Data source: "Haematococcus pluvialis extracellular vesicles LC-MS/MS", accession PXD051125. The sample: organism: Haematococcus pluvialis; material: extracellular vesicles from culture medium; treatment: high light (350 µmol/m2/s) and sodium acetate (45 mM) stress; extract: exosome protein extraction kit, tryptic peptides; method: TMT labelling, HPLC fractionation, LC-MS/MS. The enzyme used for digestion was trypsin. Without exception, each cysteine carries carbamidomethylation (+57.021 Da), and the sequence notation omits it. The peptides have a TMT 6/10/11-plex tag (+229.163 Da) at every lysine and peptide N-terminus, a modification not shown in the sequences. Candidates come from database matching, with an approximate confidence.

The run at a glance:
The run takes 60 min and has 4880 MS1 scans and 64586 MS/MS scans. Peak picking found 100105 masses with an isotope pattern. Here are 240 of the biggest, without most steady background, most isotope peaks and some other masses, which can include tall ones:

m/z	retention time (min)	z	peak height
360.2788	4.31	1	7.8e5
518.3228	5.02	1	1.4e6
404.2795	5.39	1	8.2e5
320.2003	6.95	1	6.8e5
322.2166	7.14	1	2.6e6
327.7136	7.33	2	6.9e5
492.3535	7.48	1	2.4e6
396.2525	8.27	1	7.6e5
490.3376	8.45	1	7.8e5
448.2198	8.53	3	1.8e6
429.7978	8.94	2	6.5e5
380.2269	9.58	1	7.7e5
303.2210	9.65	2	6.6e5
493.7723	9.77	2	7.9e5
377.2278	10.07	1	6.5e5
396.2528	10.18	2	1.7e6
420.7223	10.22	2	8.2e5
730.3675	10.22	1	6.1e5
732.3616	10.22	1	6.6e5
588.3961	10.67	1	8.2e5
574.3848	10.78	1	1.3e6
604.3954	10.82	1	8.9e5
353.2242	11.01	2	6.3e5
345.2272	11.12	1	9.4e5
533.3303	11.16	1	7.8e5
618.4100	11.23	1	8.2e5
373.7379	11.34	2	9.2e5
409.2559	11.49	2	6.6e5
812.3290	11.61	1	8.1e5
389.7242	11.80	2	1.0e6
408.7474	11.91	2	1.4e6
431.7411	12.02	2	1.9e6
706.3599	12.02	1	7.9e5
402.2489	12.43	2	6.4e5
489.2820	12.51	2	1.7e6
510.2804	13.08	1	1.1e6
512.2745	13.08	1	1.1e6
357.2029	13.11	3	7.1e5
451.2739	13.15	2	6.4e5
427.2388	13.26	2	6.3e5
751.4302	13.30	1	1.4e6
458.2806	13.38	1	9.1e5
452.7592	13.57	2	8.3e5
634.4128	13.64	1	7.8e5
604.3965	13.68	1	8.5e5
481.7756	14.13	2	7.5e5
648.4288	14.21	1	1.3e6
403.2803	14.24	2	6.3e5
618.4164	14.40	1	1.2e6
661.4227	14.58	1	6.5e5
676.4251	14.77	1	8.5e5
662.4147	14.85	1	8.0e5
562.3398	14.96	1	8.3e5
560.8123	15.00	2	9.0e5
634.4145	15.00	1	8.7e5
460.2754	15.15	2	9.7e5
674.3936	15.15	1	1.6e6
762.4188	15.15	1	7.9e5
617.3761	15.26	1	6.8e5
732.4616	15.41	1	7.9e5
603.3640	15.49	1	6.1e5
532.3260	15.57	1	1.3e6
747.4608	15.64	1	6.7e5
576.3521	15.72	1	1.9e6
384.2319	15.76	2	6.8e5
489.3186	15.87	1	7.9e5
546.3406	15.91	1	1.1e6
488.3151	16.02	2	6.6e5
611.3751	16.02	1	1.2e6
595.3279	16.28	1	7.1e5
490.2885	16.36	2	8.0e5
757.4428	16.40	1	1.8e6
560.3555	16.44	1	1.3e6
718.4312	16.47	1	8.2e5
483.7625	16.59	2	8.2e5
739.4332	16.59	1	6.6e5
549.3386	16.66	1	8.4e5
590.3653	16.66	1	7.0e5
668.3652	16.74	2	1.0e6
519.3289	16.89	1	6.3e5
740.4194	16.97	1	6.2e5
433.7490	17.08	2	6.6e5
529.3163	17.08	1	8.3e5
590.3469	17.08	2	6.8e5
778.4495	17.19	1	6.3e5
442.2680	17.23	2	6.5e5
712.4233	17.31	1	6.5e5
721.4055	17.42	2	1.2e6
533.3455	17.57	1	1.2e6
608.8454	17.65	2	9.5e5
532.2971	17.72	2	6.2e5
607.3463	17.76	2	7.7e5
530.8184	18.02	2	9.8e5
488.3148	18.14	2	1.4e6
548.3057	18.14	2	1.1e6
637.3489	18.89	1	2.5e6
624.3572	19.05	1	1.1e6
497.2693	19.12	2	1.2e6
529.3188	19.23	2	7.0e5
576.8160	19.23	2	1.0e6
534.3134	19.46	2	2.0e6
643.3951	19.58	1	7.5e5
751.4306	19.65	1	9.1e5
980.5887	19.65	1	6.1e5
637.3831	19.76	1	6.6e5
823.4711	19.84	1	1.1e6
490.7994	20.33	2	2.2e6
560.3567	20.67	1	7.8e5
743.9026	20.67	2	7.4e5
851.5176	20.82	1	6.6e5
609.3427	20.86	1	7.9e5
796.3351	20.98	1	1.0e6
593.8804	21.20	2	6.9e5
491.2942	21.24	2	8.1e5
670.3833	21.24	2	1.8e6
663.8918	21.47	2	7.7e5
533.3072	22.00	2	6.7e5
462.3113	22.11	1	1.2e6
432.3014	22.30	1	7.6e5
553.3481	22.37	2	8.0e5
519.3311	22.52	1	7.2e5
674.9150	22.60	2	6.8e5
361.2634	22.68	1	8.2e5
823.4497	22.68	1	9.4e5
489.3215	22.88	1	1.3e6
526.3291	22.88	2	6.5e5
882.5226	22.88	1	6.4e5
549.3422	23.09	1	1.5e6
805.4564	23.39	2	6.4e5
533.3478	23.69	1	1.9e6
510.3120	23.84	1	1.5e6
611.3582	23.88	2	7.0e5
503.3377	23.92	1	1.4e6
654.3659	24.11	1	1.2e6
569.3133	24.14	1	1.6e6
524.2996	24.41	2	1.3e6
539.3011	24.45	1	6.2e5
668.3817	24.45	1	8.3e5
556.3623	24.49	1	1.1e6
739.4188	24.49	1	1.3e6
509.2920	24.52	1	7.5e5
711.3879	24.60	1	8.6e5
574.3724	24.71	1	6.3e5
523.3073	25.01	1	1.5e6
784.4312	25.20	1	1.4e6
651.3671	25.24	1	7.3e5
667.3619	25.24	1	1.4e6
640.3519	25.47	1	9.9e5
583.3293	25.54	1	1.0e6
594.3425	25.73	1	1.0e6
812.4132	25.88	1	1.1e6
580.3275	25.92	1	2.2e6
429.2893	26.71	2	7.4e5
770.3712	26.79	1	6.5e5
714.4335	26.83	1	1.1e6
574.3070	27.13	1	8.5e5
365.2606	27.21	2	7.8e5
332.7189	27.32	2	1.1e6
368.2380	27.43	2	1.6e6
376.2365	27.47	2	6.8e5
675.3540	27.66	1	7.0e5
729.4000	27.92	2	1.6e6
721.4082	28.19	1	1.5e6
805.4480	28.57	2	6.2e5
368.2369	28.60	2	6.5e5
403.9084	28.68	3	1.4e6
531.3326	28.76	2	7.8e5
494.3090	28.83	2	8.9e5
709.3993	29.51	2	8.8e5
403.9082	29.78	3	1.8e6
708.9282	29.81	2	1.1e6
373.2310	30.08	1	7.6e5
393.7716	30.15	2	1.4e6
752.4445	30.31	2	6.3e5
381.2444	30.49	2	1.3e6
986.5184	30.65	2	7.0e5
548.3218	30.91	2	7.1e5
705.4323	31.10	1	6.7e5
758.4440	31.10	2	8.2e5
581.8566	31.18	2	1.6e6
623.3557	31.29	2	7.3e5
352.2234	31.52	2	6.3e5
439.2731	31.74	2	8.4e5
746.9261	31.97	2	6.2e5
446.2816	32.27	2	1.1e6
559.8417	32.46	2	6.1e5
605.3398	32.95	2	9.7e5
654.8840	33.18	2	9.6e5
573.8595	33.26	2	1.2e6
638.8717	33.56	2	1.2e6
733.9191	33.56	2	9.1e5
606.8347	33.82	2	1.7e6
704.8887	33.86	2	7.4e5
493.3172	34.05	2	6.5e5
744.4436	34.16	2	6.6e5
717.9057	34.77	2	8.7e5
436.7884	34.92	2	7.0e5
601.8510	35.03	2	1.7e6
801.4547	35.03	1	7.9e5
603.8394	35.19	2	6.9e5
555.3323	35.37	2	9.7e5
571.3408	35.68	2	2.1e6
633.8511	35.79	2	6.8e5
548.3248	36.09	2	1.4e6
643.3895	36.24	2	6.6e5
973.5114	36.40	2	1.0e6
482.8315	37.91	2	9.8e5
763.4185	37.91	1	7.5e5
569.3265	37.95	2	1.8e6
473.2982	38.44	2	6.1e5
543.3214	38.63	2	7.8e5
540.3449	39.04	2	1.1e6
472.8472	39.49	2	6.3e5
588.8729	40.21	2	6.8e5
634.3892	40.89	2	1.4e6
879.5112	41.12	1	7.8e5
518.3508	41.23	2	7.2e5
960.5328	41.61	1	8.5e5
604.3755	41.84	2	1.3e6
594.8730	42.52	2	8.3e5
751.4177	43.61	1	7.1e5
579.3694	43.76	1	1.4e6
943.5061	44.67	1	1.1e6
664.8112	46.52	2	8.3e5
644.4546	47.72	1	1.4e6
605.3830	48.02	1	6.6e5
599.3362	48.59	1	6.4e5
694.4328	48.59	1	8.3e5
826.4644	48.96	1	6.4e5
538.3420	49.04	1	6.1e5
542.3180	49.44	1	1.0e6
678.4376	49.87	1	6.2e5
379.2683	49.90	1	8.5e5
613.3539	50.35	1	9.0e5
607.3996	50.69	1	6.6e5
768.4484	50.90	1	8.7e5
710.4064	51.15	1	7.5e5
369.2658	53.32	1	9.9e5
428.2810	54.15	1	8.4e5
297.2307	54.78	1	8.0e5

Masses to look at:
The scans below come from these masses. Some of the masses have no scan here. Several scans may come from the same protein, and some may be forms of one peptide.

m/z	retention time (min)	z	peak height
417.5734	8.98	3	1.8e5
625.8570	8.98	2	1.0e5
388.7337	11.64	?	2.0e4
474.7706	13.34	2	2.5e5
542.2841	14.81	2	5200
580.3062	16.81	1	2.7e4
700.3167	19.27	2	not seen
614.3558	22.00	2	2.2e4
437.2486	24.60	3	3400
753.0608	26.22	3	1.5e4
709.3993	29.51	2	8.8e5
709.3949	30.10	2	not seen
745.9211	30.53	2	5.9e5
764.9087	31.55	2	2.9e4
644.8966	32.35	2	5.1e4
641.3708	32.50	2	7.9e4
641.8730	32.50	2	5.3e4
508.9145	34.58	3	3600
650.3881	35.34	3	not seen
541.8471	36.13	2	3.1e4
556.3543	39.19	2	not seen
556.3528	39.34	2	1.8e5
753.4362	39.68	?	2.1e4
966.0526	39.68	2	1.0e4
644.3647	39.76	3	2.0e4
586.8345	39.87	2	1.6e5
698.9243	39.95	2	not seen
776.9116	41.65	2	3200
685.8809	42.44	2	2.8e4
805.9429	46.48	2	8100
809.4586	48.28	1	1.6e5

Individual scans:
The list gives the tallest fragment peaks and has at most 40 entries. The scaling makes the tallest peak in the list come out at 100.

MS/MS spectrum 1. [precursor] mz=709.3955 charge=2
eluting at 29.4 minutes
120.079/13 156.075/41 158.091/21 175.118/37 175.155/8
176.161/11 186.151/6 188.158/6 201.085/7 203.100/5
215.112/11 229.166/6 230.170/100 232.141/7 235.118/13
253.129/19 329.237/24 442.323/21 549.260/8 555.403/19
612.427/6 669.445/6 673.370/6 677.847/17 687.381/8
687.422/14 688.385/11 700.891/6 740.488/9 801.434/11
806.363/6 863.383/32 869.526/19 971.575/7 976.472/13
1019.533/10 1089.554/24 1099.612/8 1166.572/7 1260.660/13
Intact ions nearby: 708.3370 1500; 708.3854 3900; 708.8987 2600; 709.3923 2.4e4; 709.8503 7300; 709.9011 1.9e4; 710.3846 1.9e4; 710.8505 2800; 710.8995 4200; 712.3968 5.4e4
Proposed sequence: VLIGGAETESGR
Estimated confidence: 0.99
Other possibilities: nothing close
Source protein: UDP-glucose 6-dehydrogenase (HaLaN_30582, A0A6A0AGU9, Haematococcus lacustris)
Fragment ions:
y1-17 158.091
y1 175.118
internal-AE 201.085
y2-17 215.112
intact tag 230.170
y2 232.141
b1 329.237
b2 442.323
y5 549.260
b3 555.403
b4 612.427
b5 669.445
precursor-17^2 700.891
b6 740.488
y8 806.363
y9 863.383
b7 869.526
y10 976.472
y11 1089.554
b9 1099.612

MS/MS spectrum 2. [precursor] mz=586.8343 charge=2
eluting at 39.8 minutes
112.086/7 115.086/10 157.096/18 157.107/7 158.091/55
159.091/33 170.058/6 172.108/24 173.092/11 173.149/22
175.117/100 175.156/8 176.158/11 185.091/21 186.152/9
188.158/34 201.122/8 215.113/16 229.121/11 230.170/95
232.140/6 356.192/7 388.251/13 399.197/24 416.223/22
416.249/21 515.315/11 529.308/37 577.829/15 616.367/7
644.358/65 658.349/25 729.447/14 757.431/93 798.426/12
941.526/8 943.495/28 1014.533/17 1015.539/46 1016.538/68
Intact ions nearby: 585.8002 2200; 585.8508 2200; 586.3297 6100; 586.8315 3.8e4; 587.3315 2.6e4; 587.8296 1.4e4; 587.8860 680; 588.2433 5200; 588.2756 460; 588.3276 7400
Proposed sequence: WVELPSGR
Estimated confidence: 0.99
Other possibilities: nothing close
Source protein: A disintegrin and metalloproteinase with thrombospondin motifs 13 (HaLaN_15739, A0A699ZHE0, Haematococcus lacustris)
Fragment ions:
immonium R-17 112.086
internal-PS-28 157.096
y1-18 157.107
y1-17 158.091
immonium W 159.091
y1 175.117
internal-PS 185.091
y2-17 215.113
intact tag 230.170
y2 232.140
a1 388.251
y4-17 399.197
y4 416.223
b1 416.249
b2 515.315
y5 529.308
precursor-18^2 577.829
a3 616.367
b3 644.358
y6 658.349
b6 941.526

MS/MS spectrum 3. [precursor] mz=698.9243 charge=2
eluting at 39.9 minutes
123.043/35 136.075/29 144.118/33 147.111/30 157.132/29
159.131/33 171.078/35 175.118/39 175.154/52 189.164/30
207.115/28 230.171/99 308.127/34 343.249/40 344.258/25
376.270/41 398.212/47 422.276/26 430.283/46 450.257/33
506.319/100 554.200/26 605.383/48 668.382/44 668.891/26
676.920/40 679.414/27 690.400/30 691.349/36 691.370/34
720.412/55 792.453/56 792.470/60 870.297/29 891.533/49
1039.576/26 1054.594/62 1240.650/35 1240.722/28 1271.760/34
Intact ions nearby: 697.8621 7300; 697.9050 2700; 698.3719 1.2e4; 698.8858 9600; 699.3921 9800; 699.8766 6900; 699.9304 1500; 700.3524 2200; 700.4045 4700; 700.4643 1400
Proposed sequence: LYVDTLSK
Estimated confidence: 0.65
Other possibilities: nothing close
Source protein: Vacuolar protein sorting-associated protein 54 N-terminal domain-containing protein (HaLaN_17478, A0A699ZLB4, Haematococcus lacustris), if the peptide is right
Fragment ions:
immonium Y 136.075
intact tag 230.171
b1 343.249
y1 376.270
b2 506.319
b3 605.383
precursor-17^2 690.400
b4 720.412
y5 792.470
y6 891.533
y7 1054.594

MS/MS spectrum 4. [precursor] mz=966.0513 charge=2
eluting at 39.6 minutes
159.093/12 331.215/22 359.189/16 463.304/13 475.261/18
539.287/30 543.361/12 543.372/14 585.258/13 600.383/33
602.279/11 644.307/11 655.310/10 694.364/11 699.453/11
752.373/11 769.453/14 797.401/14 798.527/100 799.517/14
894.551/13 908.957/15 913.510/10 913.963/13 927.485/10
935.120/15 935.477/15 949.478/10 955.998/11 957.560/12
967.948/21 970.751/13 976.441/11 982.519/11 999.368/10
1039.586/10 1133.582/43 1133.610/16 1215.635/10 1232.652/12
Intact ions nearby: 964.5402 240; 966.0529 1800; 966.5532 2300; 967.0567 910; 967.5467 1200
Proposed sequence: TLVGVVPGVQCESK
Estimated confidence: 0.99
Other possibilities: nothing close
Source protein: ABC transmembrane type-1 domain-containing protein (HaLaN_19808, A0A699ZK15, Haematococcus lacustris)
Fragment ions:
b1 331.215
y2 463.304
b3 543.372
b4 600.383
b5 699.453
y4 752.373
b6 798.527
precursor-17^2 957.560
y8 1133.582
y9-17 1215.635
y9 1232.652

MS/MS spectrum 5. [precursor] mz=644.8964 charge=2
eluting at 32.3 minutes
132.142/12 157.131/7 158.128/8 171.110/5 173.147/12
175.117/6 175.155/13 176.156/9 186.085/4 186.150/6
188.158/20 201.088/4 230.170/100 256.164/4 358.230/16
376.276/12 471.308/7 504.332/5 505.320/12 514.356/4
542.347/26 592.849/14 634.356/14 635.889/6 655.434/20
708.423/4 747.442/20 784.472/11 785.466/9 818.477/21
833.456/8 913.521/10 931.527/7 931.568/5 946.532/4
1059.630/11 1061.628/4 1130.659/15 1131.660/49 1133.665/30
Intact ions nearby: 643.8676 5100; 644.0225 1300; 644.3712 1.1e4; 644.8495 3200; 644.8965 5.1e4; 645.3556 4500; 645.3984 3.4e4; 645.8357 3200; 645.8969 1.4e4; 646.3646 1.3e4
Proposed sequence: LQALEEK
Estimated confidence: 0.90
Other possibilities: nothing close
Source protein: Uncharacterized protein (HaLaN_02606, A0A699YC51, Haematococcus lacustris)
Fragment ions:
intact tag 230.170
y1 376.276
b2 471.308
y2 505.320
a3 514.356
b3 542.347
y3 634.356
precursor-18^2 635.889
b4 655.434
y4 747.442
b5 784.472
y5 818.477
b6 913.521
y6 946.532

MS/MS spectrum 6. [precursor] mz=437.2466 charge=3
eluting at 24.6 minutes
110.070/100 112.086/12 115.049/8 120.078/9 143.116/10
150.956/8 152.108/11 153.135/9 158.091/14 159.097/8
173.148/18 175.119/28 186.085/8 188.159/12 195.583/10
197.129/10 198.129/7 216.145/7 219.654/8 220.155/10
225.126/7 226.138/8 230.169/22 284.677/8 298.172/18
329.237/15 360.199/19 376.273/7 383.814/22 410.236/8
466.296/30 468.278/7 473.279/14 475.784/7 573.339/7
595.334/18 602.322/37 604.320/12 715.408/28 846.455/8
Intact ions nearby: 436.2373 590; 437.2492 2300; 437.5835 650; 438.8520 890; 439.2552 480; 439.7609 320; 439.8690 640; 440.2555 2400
Proposed sequence: VHELELGQR
Estimated confidence: 0.90
Other possibilities: nothing close
Source protein: Ubiquitin-related modifier 1 homolog (HaLaN_02311, A0A699YBF3, Haematococcus lacustris)
Fragment ions:
immonium H 110.070
immonium R-17 112.086
y1-17 158.091
y1 175.119
internal-GQ 186.085
intact tag 230.169
b3^2 298.172
b1 329.237
y3 360.199
b5-18^2 410.236
b2 466.296
y4 473.279
b6^2 475.784
b3 595.334
y5 602.322
y6 715.408

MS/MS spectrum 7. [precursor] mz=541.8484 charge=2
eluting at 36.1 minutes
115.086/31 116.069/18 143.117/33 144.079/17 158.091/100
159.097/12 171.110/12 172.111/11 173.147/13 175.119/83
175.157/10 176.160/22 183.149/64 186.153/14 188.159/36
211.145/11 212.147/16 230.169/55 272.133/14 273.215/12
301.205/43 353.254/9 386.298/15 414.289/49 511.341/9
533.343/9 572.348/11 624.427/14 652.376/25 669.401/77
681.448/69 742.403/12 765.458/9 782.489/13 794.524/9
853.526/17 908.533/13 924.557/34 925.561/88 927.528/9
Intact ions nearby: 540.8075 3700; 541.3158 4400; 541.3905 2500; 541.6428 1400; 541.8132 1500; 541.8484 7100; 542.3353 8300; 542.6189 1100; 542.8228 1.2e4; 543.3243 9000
Proposed sequence: ALPIGIGGR
Estimated confidence: 0.99
Other possibilities: nothing close
Source protein: RNA helicase (HaLaN_14518, A0A699Z5I1, Haematococcus lacustris)
Fragment ions:
internal-IG-28 143.117
y1-17 158.091
y1-17 M+1 159.097
internal-IG 171.110
y1 175.119
internal-LP-28 183.149
internal-LP 211.145
intact tag 230.169
y3-17 272.133
a1 273.215
b1 301.205
a2 386.298
b2 414.289
b3 511.341
y6 572.348
b4 624.427
y7-17 652.376
y7 669.401
b5 681.448
y8-17 765.458
y8 782.489
b6 794.524

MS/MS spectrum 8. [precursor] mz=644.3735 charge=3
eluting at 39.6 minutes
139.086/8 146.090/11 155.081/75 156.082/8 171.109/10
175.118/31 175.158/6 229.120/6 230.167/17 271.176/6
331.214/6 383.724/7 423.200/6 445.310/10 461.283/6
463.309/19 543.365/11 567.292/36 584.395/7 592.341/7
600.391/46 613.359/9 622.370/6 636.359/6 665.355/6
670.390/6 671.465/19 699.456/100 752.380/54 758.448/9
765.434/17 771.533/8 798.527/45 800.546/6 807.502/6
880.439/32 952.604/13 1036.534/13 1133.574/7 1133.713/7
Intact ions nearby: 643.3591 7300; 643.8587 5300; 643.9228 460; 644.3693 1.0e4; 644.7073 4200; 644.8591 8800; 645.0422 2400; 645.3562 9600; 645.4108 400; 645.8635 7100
Same neutral mass as scan 4, at another charge and at about the same time. Recurring here: that scan's b1, b3, b4, b5, b6, y2, y4 and y8.
Proposed sequence: TLVGVVPGVQCESK
Estimated confidence: 0.99
Other possibilities: nothing close
Source protein: ABC transmembrane type-1 domain-containing protein (HaLaN_19808, A0A699ZK15, Haematococcus lacustris)
Fragment ions:
internal-PG 155.081
internal-PG M+1 156.082
b1 331.214
y2 463.309
b3 543.365
y8^2 567.292
y3 592.341
b4 600.391
a5 671.465
b5 699.456
y4 752.380
b6 798.527
y5 880.439
b8 952.604
y7 1036.534
y8 1133.574

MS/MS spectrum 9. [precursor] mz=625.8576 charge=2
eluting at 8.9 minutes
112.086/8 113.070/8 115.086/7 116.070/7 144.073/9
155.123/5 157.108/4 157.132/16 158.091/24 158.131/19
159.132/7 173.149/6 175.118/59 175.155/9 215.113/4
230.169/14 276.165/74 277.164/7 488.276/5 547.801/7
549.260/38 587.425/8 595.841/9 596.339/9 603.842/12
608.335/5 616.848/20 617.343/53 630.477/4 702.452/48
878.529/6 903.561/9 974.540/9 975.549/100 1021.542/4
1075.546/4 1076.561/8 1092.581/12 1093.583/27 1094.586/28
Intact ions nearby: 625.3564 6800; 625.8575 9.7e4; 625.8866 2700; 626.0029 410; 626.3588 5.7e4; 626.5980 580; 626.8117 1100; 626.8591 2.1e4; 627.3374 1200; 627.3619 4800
Proposed sequence: KDTGDTR
Estimated confidence: 0.85
Other possibilities: nothing close
Source protein: UDP-glucose 6-dehydrogenase (HaLaN_30582, A0A6A0AGU9, Haematococcus lacustris)
Fragment ions:
immonium R-17 112.086
y1-18 157.108
y1-17 158.091
y1 175.118
intact tag 230.169
y2 276.165
b5^2 488.276
y5 549.260
b1 587.425
precursor-18^2 616.848
precursor-17^2 617.343
b2 702.452
b5 975.549

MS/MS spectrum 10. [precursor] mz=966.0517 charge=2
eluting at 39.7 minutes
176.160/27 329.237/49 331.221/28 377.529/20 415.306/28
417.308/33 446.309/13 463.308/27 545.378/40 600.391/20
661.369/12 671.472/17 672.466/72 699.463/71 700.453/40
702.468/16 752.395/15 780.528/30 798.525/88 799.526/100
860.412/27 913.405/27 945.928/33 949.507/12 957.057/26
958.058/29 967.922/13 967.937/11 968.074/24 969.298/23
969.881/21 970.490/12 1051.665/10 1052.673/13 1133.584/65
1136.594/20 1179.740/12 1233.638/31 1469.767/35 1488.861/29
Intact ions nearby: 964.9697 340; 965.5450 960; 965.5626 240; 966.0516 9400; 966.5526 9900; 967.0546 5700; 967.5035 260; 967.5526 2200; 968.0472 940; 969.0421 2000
Same precursor as scan 4 and at about the same time. Recurring here: that scan's b1, b4, b5, b6, y2 and y8.
Proposed sequence: TLVGVVPGVQCESK
Estimated confidence: 0.99
Other possibilities: nothing close
Source protein: ABC transmembrane type-1 domain-containing protein (HaLaN_19808, A0A699ZK15, Haematococcus lacustris)
Fragment ions:
b1 331.221
y2 463.308
b4 600.391
b5 699.463
y4 752.395
b6-18 780.528
b6 798.525
precursor-18^2 957.057
b9 1051.665
y8 1133.584
b10 1179.740

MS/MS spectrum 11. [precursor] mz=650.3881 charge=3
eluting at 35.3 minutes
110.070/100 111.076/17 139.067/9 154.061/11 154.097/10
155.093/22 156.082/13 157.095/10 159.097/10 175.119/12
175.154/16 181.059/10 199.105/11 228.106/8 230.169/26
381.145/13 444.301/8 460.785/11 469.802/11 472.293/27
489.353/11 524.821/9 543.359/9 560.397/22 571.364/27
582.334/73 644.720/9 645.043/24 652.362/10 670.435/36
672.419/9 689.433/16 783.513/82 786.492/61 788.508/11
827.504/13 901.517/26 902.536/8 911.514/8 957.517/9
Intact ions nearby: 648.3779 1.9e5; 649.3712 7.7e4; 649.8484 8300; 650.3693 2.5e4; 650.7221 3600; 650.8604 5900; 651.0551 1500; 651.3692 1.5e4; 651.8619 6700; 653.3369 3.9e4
Proposed sequence: LELSGGLELLFGNK picked at isotope +1
Estimated confidence: 0.35
Other possibilities: LLELRIQRHTDVAR - 0.15
More than one peptide fits the precursor and some of the fragments.
Source protein: Ubiquitin-related modifier 1 homolog (HaLaN_02311, A0A699YBF3, Haematococcus lacustris), if the peptide is right
Fragment ions for the leading candidate:
intact tag 230.169
a2 444.301
y6^2 460.785
b2 472.293
b4 672.419

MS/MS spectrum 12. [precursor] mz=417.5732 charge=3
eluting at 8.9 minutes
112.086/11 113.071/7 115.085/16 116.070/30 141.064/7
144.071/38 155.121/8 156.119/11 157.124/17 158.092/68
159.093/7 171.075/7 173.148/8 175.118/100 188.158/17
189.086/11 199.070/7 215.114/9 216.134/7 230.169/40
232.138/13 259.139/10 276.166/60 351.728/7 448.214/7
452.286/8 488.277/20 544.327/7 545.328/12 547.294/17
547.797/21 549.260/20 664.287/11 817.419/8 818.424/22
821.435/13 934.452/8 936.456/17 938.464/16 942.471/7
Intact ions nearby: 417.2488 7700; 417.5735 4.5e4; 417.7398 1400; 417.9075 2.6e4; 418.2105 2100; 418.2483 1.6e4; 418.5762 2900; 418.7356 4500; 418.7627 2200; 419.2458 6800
Same neutral mass as scan 9, in a different charge state and at about the same time. The peaks in common include that scan's b5^2, y1, y2 and y5.
Proposed sequence: KDTGDTR
Estimated confidence: 0.99
Other possibilities: nothing close
Source protein: UDP-glucose 6-dehydrogenase (HaLaN_30582, A0A6A0AGU9, Haematococcus lacustris)
Fragment ions:
immonium R-17 112.086
y1-17 158.092
y1-17 M+1 159.093
y1 175.118
intact tag 230.169
y2-17 259.139
y2 276.166
b2^2 351.728
y4 448.214
b5^2 488.277
y5 549.260
y6 664.287

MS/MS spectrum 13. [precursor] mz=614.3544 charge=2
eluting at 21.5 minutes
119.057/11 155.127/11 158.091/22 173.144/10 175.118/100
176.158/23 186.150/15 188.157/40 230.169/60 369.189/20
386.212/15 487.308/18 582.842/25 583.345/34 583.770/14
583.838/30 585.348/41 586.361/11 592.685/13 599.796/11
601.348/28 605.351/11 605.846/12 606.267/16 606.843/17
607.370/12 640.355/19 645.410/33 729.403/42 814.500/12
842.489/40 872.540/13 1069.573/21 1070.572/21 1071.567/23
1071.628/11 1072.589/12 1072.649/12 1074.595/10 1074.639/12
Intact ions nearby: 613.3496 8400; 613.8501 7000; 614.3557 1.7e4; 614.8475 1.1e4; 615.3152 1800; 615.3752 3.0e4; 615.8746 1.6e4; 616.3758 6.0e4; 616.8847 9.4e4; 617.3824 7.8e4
Proposed sequence: SGLNQIPNR
Estimated confidence: 0.70
Other possibilities: nothing close
Source protein: MPN domain-containing protein (HaLaN_10407, A0A699Z503, Haematococcus lacustris), if the peptide is right
Fragment ions:
y1-17 158.091
y1 175.118
intact tag 230.169
y3-17 369.189
y3 386.212
b3 487.308
b4 601.348
precursor-18^2 605.351
b5 729.403
b6 842.489

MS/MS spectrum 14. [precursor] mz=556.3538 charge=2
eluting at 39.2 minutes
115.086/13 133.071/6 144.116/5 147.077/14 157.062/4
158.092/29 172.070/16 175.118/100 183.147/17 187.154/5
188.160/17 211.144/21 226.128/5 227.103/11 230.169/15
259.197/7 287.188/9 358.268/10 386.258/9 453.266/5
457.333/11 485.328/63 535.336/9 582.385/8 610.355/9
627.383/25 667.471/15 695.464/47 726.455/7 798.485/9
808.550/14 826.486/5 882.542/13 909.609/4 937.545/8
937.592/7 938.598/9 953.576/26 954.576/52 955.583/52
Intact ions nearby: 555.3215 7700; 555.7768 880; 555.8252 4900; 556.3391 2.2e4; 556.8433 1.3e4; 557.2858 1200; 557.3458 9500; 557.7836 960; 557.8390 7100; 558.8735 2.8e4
Proposed sequence: GVVPLLER
Estimated confidence: 0.99
Other possibilities: nothing close
Source protein: MPN domain-containing protein (HaLaN_10407, A0A699Z503, Haematococcus lacustris)
Fragment ions:
y1-17 158.092
y1 175.118
internal-PL 211.144
intact tag 230.169
a1 259.197
b1 287.188
a2 358.268
b2 386.258
a3 457.333
b3 485.328
b4 582.385
y5-17 610.355
y5 627.383
a5 667.471
b5 695.464
y6 726.455
b6 808.550
b7 937.592
b7 M+1 938.598

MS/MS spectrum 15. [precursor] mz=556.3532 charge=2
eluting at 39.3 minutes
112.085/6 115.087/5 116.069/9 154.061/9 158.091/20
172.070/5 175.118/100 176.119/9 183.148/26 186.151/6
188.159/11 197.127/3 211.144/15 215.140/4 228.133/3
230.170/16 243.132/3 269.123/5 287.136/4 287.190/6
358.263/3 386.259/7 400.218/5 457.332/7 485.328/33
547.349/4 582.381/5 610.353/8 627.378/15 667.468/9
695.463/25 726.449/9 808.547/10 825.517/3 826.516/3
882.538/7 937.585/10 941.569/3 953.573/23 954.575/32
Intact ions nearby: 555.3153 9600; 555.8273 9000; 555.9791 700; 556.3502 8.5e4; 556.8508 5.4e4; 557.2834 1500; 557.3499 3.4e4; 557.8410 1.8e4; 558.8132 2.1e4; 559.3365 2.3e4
Same precursor as scan 14 and at about the same time. The peaks in common include that scan's b3, b4, b5, b6, b7, y1, y5 and y6.
Proposed sequence: GVVPLLER
Estimated confidence: 0.99
Other possibilities: nothing close
Source protein: MPN domain-containing protein (HaLaN_10407, A0A699Z503, Haematococcus lacustris)
Fragment ions:
immonium R-17 112.085
y1-17 158.091
y1 175.118
y1 M+1 176.119
internal-PL-28 183.148
internal-VP 197.127
internal-PL 211.144
internal-LE-28 215.140
intact tag 230.170
internal-LE 243.132
y2-17 287.136
b1 287.190
a2 358.263
b2 386.259
y3-17 400.218
a3 457.332
b3 485.328
precursor-18^2 547.349
b4 582.381
y5-17 610.353
y5 627.378
a5 667.468
b5 695.463
y6 726.449
b6 808.547
y7 825.517
y7 M+1 826.516
b7 937.585

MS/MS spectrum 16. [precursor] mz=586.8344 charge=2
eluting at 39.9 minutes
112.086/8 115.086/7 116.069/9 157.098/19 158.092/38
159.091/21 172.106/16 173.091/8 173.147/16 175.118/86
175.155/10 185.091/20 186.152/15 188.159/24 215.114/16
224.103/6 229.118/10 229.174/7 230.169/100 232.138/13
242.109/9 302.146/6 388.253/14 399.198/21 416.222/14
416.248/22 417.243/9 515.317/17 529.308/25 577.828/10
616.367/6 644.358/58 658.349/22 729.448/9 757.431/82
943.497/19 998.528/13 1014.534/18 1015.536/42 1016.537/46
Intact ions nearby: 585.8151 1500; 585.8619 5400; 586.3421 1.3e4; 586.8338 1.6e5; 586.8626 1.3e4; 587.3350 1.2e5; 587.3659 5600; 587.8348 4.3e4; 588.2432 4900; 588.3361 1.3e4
The same precursor as scan 2 and at about the same time. Shared peaks include that scan's b1, b2, b3, y1, y2, y4, y5 and y6.
Proposed sequence: WVELPSGR
Estimated confidence: 0.99
Other possibilities: nothing close
Source protein: A disintegrin and metalloproteinase with thrombospondin motifs 13 (HaLaN_15739, A0A699ZHE0, Haematococcus lacustris)
Fragment ions:
immonium R-17 112.086
y1-17 158.092
immonium W 159.091
y1 175.118
internal-PS 185.091
y2-17 215.114
internal-VE 229.118
intact tag 230.169
y2 232.138
y3-17 302.146
a1 388.253
y4-17 399.198
y4 416.222
b1 416.248
b2 515.317
y5 529.308
precursor-18^2 577.828
a3 616.367
b3 644.358
y6 658.349
a4 729.448
b4 757.431

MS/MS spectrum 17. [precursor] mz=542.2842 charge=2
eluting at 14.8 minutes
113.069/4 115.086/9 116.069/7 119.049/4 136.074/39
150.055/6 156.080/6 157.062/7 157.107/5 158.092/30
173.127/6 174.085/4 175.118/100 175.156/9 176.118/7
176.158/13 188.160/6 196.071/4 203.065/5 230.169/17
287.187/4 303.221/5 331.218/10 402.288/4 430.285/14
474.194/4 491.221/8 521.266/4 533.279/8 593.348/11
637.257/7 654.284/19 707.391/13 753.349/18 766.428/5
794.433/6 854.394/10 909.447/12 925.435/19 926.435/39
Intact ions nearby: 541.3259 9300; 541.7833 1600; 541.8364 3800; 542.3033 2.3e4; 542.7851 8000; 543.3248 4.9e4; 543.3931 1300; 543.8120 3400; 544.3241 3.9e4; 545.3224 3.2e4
Proposed sequence: TVYGGSDR
Estimated confidence: 0.99
Other possibilities: nothing close
Source protein: Glutamyl-tRNA(Gln) amidotransferase subunit B, chloroplastic/mitochondrial (HaLaN_15893, A0A699ZKD0, Haematococcus lacustris)
Fragment ions:
immonium Y 136.074
y1-18 157.107
y1-17 158.092
y1 175.118
internal-SD 203.065
intact tag 230.169
a1 303.221
b1 331.218
a2 402.288
b2 430.285
y5-17 474.194
y5 491.221
precursor-18^2 533.279
b3 593.348
y6-17 637.257
y6 654.284
b5 707.391
y7 753.349
b7 909.447

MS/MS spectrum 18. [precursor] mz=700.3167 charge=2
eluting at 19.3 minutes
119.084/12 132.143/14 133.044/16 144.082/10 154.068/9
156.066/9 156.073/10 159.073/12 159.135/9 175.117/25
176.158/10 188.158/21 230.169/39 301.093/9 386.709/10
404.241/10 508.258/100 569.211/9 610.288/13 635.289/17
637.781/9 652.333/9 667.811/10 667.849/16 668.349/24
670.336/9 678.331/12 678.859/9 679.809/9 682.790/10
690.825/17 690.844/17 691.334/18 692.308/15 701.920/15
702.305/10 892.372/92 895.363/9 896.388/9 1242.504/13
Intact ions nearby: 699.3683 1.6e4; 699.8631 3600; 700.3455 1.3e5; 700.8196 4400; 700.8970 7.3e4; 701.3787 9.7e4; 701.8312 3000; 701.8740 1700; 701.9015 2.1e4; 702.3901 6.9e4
Proposed sequence: YDPCAAGTCR
Estimated confidence: 0.45
Other possibilities: nothing close
Source protein: cellulase (HaLaN_08354, A0A699YR39, Haematococcus lacustris), if the peptide is right
Fragment ions:
immonium C(cam) 133.044
y1 175.117
intact tag 230.169
b2 508.258
y6 635.289
y8 892.372

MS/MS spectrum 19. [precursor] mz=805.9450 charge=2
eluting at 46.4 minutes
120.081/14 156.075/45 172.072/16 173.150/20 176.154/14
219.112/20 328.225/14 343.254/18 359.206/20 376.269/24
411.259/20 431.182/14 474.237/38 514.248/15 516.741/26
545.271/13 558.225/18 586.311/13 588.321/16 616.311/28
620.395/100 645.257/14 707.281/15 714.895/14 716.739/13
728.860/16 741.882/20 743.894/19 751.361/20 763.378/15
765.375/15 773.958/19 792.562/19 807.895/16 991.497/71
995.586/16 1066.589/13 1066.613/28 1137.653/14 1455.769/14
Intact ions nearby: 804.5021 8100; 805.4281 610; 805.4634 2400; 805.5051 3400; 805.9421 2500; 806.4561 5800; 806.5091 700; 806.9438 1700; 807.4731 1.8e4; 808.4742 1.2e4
Proposed sequence: EDAAFEVPFK
Estimated confidence: 0.99
Other possibilities: nothing close
Source protein: Protein arginine N-methyltransferase 1 (HaLaN_15236, A0A699Z8D4, Haematococcus lacustris)
Fragment ions:
immonium F 120.081
internal-AF 219.112
b1 359.206
y1 376.269
b2 474.237
b3 545.271
a4 588.321
b4 616.311
y3 620.395
b5 763.378
b7 991.497
y6 995.586
y7 1066.613
y8 1137.653

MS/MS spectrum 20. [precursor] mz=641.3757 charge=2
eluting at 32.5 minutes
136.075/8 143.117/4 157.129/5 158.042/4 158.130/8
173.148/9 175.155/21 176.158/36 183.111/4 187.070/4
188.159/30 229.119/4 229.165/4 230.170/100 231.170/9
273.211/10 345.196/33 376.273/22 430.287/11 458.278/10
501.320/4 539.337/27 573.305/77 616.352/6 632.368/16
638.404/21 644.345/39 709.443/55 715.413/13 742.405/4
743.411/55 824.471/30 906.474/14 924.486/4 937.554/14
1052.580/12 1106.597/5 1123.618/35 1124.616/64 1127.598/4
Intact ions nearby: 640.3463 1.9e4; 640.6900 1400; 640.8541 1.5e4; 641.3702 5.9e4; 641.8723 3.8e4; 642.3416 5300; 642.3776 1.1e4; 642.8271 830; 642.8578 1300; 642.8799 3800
Proposed sequence: DIDAVYK
Estimated confidence: 0.99
Other possibilities: nothing close
Source protein: Peptidase_M16_C domain-containing protein (HaLaN_22625, A0A699ZR32, Haematococcus lacustris)
Fragment ions:
immonium Y 136.075
internal-DA 187.070
internal-ID 229.119
intact tag 230.170
b1 345.196
y1 376.273
a2 430.287
b2 458.278
y2 539.337
b3 573.305
a4 616.352
precursor-18^2 632.368
y3 638.404
b4 644.345
y4 709.443
a5 715.413
b5 743.411
y5 824.471
b6 906.474
y6 937.554

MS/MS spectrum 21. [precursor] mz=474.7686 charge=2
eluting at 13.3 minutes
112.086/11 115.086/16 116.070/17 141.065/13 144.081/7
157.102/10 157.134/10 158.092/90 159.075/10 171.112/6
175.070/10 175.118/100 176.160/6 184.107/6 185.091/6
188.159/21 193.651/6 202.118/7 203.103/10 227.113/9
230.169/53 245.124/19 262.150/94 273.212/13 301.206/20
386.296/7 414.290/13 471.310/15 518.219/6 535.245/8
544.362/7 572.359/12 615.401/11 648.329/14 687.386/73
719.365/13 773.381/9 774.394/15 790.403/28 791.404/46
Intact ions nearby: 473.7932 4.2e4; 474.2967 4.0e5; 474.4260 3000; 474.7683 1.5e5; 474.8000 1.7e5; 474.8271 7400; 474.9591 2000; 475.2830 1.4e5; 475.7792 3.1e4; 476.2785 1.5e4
Proposed sequence: AIGTDSR
Estimated confidence: 0.99
Other possibilities: nothing close
Source protein: UDP-glucose 6-dehydrogenase (HaLaN_30582, A0A6A0AGU9, Haematococcus lacustris)
Fragment ions:
immonium R-17 112.086
internal-GT-18 141.065
y1-17 158.092
internal-GT 159.075
internal-IG 171.112
y1 175.118
intact tag 230.169
y2-17 245.124
y2 262.150
a1 273.212
b1 301.206
a2 386.296
b2 414.290
b3 471.310
y5-17 518.219
y5 535.245
a4 544.362
b4 572.359
y6 648.329
b5 687.386

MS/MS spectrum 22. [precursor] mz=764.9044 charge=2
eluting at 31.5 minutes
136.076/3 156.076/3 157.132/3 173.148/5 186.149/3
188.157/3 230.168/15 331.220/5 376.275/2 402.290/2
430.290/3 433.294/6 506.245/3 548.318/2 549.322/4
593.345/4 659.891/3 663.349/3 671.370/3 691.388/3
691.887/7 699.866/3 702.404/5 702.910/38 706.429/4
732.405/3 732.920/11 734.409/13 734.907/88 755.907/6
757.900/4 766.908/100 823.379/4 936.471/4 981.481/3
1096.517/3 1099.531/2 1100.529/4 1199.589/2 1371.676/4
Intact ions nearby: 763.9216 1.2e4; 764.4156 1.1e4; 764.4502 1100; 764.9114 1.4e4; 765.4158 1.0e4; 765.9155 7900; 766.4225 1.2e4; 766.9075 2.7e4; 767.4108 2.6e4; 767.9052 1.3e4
Proposed sequence: TVYLCDDGK
Estimated confidence: 0.90
Other possibilities: nothing close
Source protein: cellulase (HaLaN_08354, A0A699YR39, Haematococcus lacustris)
Fragment ions:
immonium Y 136.076
intact tag 230.168
b1 331.220
y1 376.275
a2 402.290
b2 430.290
y2 433.294
y3 548.318
b3 593.345
y4 663.349
b4 706.429
precursor-18^2 755.907
y5 823.379
y6 936.471
b6 981.481
b7 1096.517
y7 1099.531

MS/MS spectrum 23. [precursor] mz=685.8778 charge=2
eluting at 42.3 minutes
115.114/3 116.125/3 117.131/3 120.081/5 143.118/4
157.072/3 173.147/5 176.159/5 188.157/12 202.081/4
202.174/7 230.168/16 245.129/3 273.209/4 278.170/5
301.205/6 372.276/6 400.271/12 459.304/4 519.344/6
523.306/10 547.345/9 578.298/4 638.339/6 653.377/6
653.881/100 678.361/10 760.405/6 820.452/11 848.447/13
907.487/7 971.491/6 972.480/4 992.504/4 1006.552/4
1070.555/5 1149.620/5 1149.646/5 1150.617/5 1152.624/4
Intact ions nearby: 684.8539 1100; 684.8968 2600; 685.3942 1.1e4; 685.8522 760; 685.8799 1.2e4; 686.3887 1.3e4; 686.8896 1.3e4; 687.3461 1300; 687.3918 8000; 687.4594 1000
Proposed sequence: AVFWDM(ox)K
Estimated confidence: 0.65
Other possibilities: nothing close
Source protein: MPN domain-containing protein (HaLaN_10407, A0A699Z503, Haematococcus lacustris), if the peptide is right
Fragment ions:
immonium F 120.081
intact tag 230.168
a1 273.209
b1 301.205
a2 372.276
b2 400.271
a3 519.344
y2 523.306
b3 547.345
y3 638.339
precursor-64^2 653.881
a5 820.452
b5 848.447
y5-64 907.487
y5 971.491
y6-64 1006.552
y6 1070.555

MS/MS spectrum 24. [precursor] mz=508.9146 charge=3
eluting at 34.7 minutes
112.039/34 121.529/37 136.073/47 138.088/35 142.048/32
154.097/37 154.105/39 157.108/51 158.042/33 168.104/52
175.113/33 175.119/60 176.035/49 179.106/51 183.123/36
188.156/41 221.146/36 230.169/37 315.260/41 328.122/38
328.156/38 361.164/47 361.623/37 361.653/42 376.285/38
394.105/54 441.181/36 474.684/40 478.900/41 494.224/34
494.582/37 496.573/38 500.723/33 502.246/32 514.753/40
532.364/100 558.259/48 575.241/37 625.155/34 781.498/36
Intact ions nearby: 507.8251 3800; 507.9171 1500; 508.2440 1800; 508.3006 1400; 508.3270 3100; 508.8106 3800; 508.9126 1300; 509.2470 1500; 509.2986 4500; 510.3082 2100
Proposed sequence: no reliable match

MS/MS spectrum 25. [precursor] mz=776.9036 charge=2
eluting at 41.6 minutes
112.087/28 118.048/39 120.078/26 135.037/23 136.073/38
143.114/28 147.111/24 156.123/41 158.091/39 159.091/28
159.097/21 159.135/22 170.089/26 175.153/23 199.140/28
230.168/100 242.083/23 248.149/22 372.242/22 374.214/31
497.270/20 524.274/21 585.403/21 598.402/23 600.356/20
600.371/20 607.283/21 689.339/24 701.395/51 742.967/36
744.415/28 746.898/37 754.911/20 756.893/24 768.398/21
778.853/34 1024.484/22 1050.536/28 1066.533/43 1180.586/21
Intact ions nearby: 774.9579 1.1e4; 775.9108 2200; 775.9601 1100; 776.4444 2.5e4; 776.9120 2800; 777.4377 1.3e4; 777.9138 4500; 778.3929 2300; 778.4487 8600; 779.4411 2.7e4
Proposed sequence: AADLTYWEGAAR
Estimated confidence: 0.99
Other possibilities: nothing close
Source protein: UDP-glucose 6-dehydrogenase (HaLaN_30582, A0A6A0AGU9, Haematococcus lacustris)
Fragment ions:
immonium R-17 112.087
immonium Y 136.073
y1-17 158.091
immonium W 159.091
intact tag 230.168
b2 372.242
y4 374.214
b4 600.356
y6 689.339
b5 701.395
precursor-17^2 768.398
b7 1050.536
y9 1066.533

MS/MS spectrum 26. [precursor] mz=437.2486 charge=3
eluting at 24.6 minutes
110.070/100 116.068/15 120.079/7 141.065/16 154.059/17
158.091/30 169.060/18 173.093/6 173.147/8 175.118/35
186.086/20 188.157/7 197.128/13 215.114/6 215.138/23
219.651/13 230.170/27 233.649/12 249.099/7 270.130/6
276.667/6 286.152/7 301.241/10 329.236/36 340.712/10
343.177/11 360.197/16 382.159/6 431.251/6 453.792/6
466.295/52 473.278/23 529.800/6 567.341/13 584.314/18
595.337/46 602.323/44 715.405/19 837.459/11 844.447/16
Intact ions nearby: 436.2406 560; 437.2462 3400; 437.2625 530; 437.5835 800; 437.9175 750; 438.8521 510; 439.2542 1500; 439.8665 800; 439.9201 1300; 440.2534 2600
The same precursor as scan 6 and at about the same time. Shared peaks include that scan's b1, b2, b3, y1, y3, y4, y5 and y6.
Proposed sequence: VHELELGQR
Estimated confidence: 0.99
Other possibilities: nothing close
Source protein: Ubiquitin-related modifier 1 homolog (HaLaN_02311, A0A699YBF3, Haematococcus lacustris)
Fragment ions:
immonium H 110.070
y1-17 158.091
y1 175.118
internal-GQ 186.086
intact tag 230.170
b2^2 233.649
y2-17 286.152
a1 301.241
b1 329.236
y3 360.197
precursor-18^3 431.251
b2 466.295
y4 473.278
a3 567.341
y5-18 584.314
b3 595.337
y5 602.323
y6 715.405
b5 837.459
y7 844.447

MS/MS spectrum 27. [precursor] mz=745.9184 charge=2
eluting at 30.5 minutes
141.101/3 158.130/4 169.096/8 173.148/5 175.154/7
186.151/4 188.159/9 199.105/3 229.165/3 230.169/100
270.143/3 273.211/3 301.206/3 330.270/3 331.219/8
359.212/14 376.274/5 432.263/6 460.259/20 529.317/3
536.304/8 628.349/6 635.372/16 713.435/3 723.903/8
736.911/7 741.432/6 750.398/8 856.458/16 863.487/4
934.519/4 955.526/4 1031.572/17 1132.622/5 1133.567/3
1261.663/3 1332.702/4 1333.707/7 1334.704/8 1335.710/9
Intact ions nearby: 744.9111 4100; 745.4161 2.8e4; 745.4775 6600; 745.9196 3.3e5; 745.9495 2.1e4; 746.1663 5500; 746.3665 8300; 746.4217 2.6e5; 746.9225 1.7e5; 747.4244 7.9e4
Proposed sequence: ETPAIDVCK
Estimated confidence: 0.99
Other possibilities: nothing close
Source protein: UDP-glucose 6-dehydrogenase (HaLaN_30582, A0A6A0AGU9, Haematococcus lacustris)
Fragment ions:
internal-PA-28 141.101
internal-PA 169.096
internal-TP 199.105
intact tag 230.169
internal-TPA 270.143
a1 331.219
b1 359.212
y1 376.274
a2 432.263
b2 460.259
a3 529.317
y2 536.304
b4 628.349
y3 635.372
a5 713.435
precursor-18^2 736.911
b5 741.432
y4 750.398
b6 856.458
y5 863.487
y6 934.519
b7 955.526
y7 1031.572
y8 1132.622

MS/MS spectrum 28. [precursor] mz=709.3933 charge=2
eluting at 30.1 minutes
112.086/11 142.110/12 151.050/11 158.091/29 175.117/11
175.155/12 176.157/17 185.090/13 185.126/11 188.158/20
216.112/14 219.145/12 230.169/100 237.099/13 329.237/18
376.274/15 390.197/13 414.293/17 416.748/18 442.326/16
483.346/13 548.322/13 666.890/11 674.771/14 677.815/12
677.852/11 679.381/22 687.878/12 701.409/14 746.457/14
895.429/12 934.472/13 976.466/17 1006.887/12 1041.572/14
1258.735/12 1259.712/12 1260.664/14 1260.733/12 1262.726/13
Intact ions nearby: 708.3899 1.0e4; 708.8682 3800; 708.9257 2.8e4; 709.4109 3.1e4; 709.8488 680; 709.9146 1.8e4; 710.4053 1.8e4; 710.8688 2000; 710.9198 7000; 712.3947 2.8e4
The same precursor as scan 1. The peaks in common include scan 1's b1, b2, y1 and y10.
Proposed sequence: VLIGGAETESGR
Estimated confidence: 0.90
Other possibilities: nothing close
Source protein: UDP-glucose 6-dehydrogenase (HaLaN_30582, A0A6A0AGU9, Haematococcus lacustris)
Fragment ions:
immonium R-17 112.086
y1-17 158.091
y1 175.117
intact tag 230.169
b1 329.237
b2 442.326
y10 976.466

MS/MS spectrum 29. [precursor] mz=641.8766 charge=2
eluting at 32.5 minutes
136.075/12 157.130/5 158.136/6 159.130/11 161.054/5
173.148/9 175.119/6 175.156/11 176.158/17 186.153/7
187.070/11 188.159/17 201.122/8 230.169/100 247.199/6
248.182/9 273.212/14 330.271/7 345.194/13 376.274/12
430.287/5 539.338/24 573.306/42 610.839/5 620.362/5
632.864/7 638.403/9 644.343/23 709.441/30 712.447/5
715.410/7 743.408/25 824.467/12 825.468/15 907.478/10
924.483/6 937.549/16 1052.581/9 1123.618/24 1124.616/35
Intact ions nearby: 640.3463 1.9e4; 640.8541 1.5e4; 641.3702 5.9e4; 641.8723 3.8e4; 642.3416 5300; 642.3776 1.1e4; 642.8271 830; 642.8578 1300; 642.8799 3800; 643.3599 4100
Proposed sequence: DIDAVYK picked at isotope +1
Estimated confidence: 0.99
Other possibilities: nothing close
Source protein: Peptidase_M16_C domain-containing protein (HaLaN_22625, A0A699ZR32, Haematococcus lacustris)
Fragment ions:
immonium Y 136.075
intact tag 230.169
b1 345.194
y1 376.274
a2 430.287
y2 539.338
b3 573.306
precursor-17^2 632.864
y3 638.403
b4 644.343
y4 709.441
a5 715.410
b5 743.408
y5 824.467
y5 M+1 825.468
y6 937.549

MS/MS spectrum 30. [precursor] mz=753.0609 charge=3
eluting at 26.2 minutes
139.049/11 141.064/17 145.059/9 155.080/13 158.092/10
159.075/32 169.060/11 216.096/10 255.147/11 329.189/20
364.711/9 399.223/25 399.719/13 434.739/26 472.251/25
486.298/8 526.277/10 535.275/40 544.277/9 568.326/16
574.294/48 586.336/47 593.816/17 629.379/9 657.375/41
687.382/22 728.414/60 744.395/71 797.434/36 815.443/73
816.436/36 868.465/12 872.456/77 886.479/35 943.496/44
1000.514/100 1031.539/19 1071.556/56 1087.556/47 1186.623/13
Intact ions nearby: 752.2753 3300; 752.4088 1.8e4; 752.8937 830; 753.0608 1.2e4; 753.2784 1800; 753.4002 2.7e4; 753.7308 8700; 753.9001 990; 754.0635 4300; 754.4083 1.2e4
Proposed sequence: unidentified

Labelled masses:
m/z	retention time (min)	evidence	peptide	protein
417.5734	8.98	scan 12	KDTGDTR	UDP-glucose 6-dehydrogenase (A0A6A0AGU9)
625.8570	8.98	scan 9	KDTGDTR	UDP-glucose 6-dehydrogenase (A0A6A0AGU9)
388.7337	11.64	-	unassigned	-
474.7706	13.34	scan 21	AIGTDSR	UDP-glucose 6-dehydrogenase (A0A6A0AGU9)
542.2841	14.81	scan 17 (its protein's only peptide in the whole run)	TVYGGSDR	Glutamyl-tRNA(Gln) amidotransferase subunit B, chloroplastic/mitochondrial (A0A699ZKD0) (rests on one peptide)
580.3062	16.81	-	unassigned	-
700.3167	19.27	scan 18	YDPCAAGTCR (only a guess)	cellulase (A0A699YR39), if the peptide is right
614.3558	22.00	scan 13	SGLNQIPNR (uncertain)	MPN domain-containing protein (A0A699Z503), if the peptide is right
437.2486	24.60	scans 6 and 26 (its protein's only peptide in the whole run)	VHELELGQR	Ubiquitin-related modifier 1 homolog (A0A699YBF3) (rests on one peptide)
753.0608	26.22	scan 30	unassigned	-
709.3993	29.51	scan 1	VLIGGAETESGR	UDP-glucose 6-dehydrogenase (A0A6A0AGU9)
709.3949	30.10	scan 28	VLIGGAETESGR	UDP-glucose 6-dehydrogenase (A0A6A0AGU9)
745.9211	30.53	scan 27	ETPAIDVCK	UDP-glucose 6-dehydrogenase (A0A6A0AGU9)
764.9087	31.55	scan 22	TVYLCDDGK	cellulase (A0A699YR39)
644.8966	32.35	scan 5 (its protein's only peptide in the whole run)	LQALEEK	Uncharacterized protein (A0A699YC51) (rests on one peptide)
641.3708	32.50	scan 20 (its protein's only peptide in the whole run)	DIDAVYK	Peptidase_M16_C domain-containing protein (A0A699ZR32) (rests on one peptide)
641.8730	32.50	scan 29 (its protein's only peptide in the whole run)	DIDAVYK picked at isotope +1	Peptidase_M16_C domain-containing protein (A0A699ZR32) (rests on one peptide)
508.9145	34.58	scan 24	unassigned	-
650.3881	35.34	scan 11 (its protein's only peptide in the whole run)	LELSGGLELLFGNK picked at isotope +1 (only a guess)	Ubiquitin-related modifier 1 homolog (A0A699YBF3), if the peptide is right (rests on one peptide)
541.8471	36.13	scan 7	ALPIGIGGR	RNA helicase (A0A699Z5I1)
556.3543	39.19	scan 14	GVVPLLER	MPN domain-containing protein (A0A699Z503)
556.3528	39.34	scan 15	GVVPLLER	MPN domain-containing protein (A0A699Z503)
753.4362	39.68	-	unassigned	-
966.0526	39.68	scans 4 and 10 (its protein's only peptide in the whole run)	TLVGVVPGVQCESK	ABC transmembrane type-1 domain-containing protein (A0A699ZK15) (rests on one peptide)
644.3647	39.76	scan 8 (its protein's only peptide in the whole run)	TLVGVVPGVQCESK	ABC transmembrane type-1 domain-containing protein (A0A699ZK15) (rests on one peptide)
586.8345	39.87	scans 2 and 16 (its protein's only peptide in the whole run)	WVELPSGR	A disintegrin and metalloproteinase with thrombospondin motifs 13 (A0A699ZHE0) (rests on one peptide)
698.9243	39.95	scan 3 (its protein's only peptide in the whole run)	LYVDTLSK (uncertain)	Vacuolar protein sorting-associated protein 54 N-terminal domain-containing protein (A0A699ZLB4), if the peptide is right (rests on one peptide)
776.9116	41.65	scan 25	AADLTYWEGAAR	UDP-glucose 6-dehydrogenase (A0A6A0AGU9)
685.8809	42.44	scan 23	AVFWDM(ox)K (uncertain)	MPN domain-containing protein (A0A699Z503), if the peptide is right
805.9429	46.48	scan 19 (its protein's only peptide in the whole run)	EDAAFEVPFK	Protein arginine N-methyltransferase 1 (A0A699Z8D4) (rests on one peptide)
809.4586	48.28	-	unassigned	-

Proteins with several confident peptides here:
- Scans 1, 9, 12, 21, 25, 27 and 28: 5 peptides of UDP-glucose 6-dehydrogenase (HaLaN_30582, A0A6A0AGU9, Haematococcus lacustris). These scans cover residues 106-117, 182-193, 258-264 and 344-359 of its 485 residues.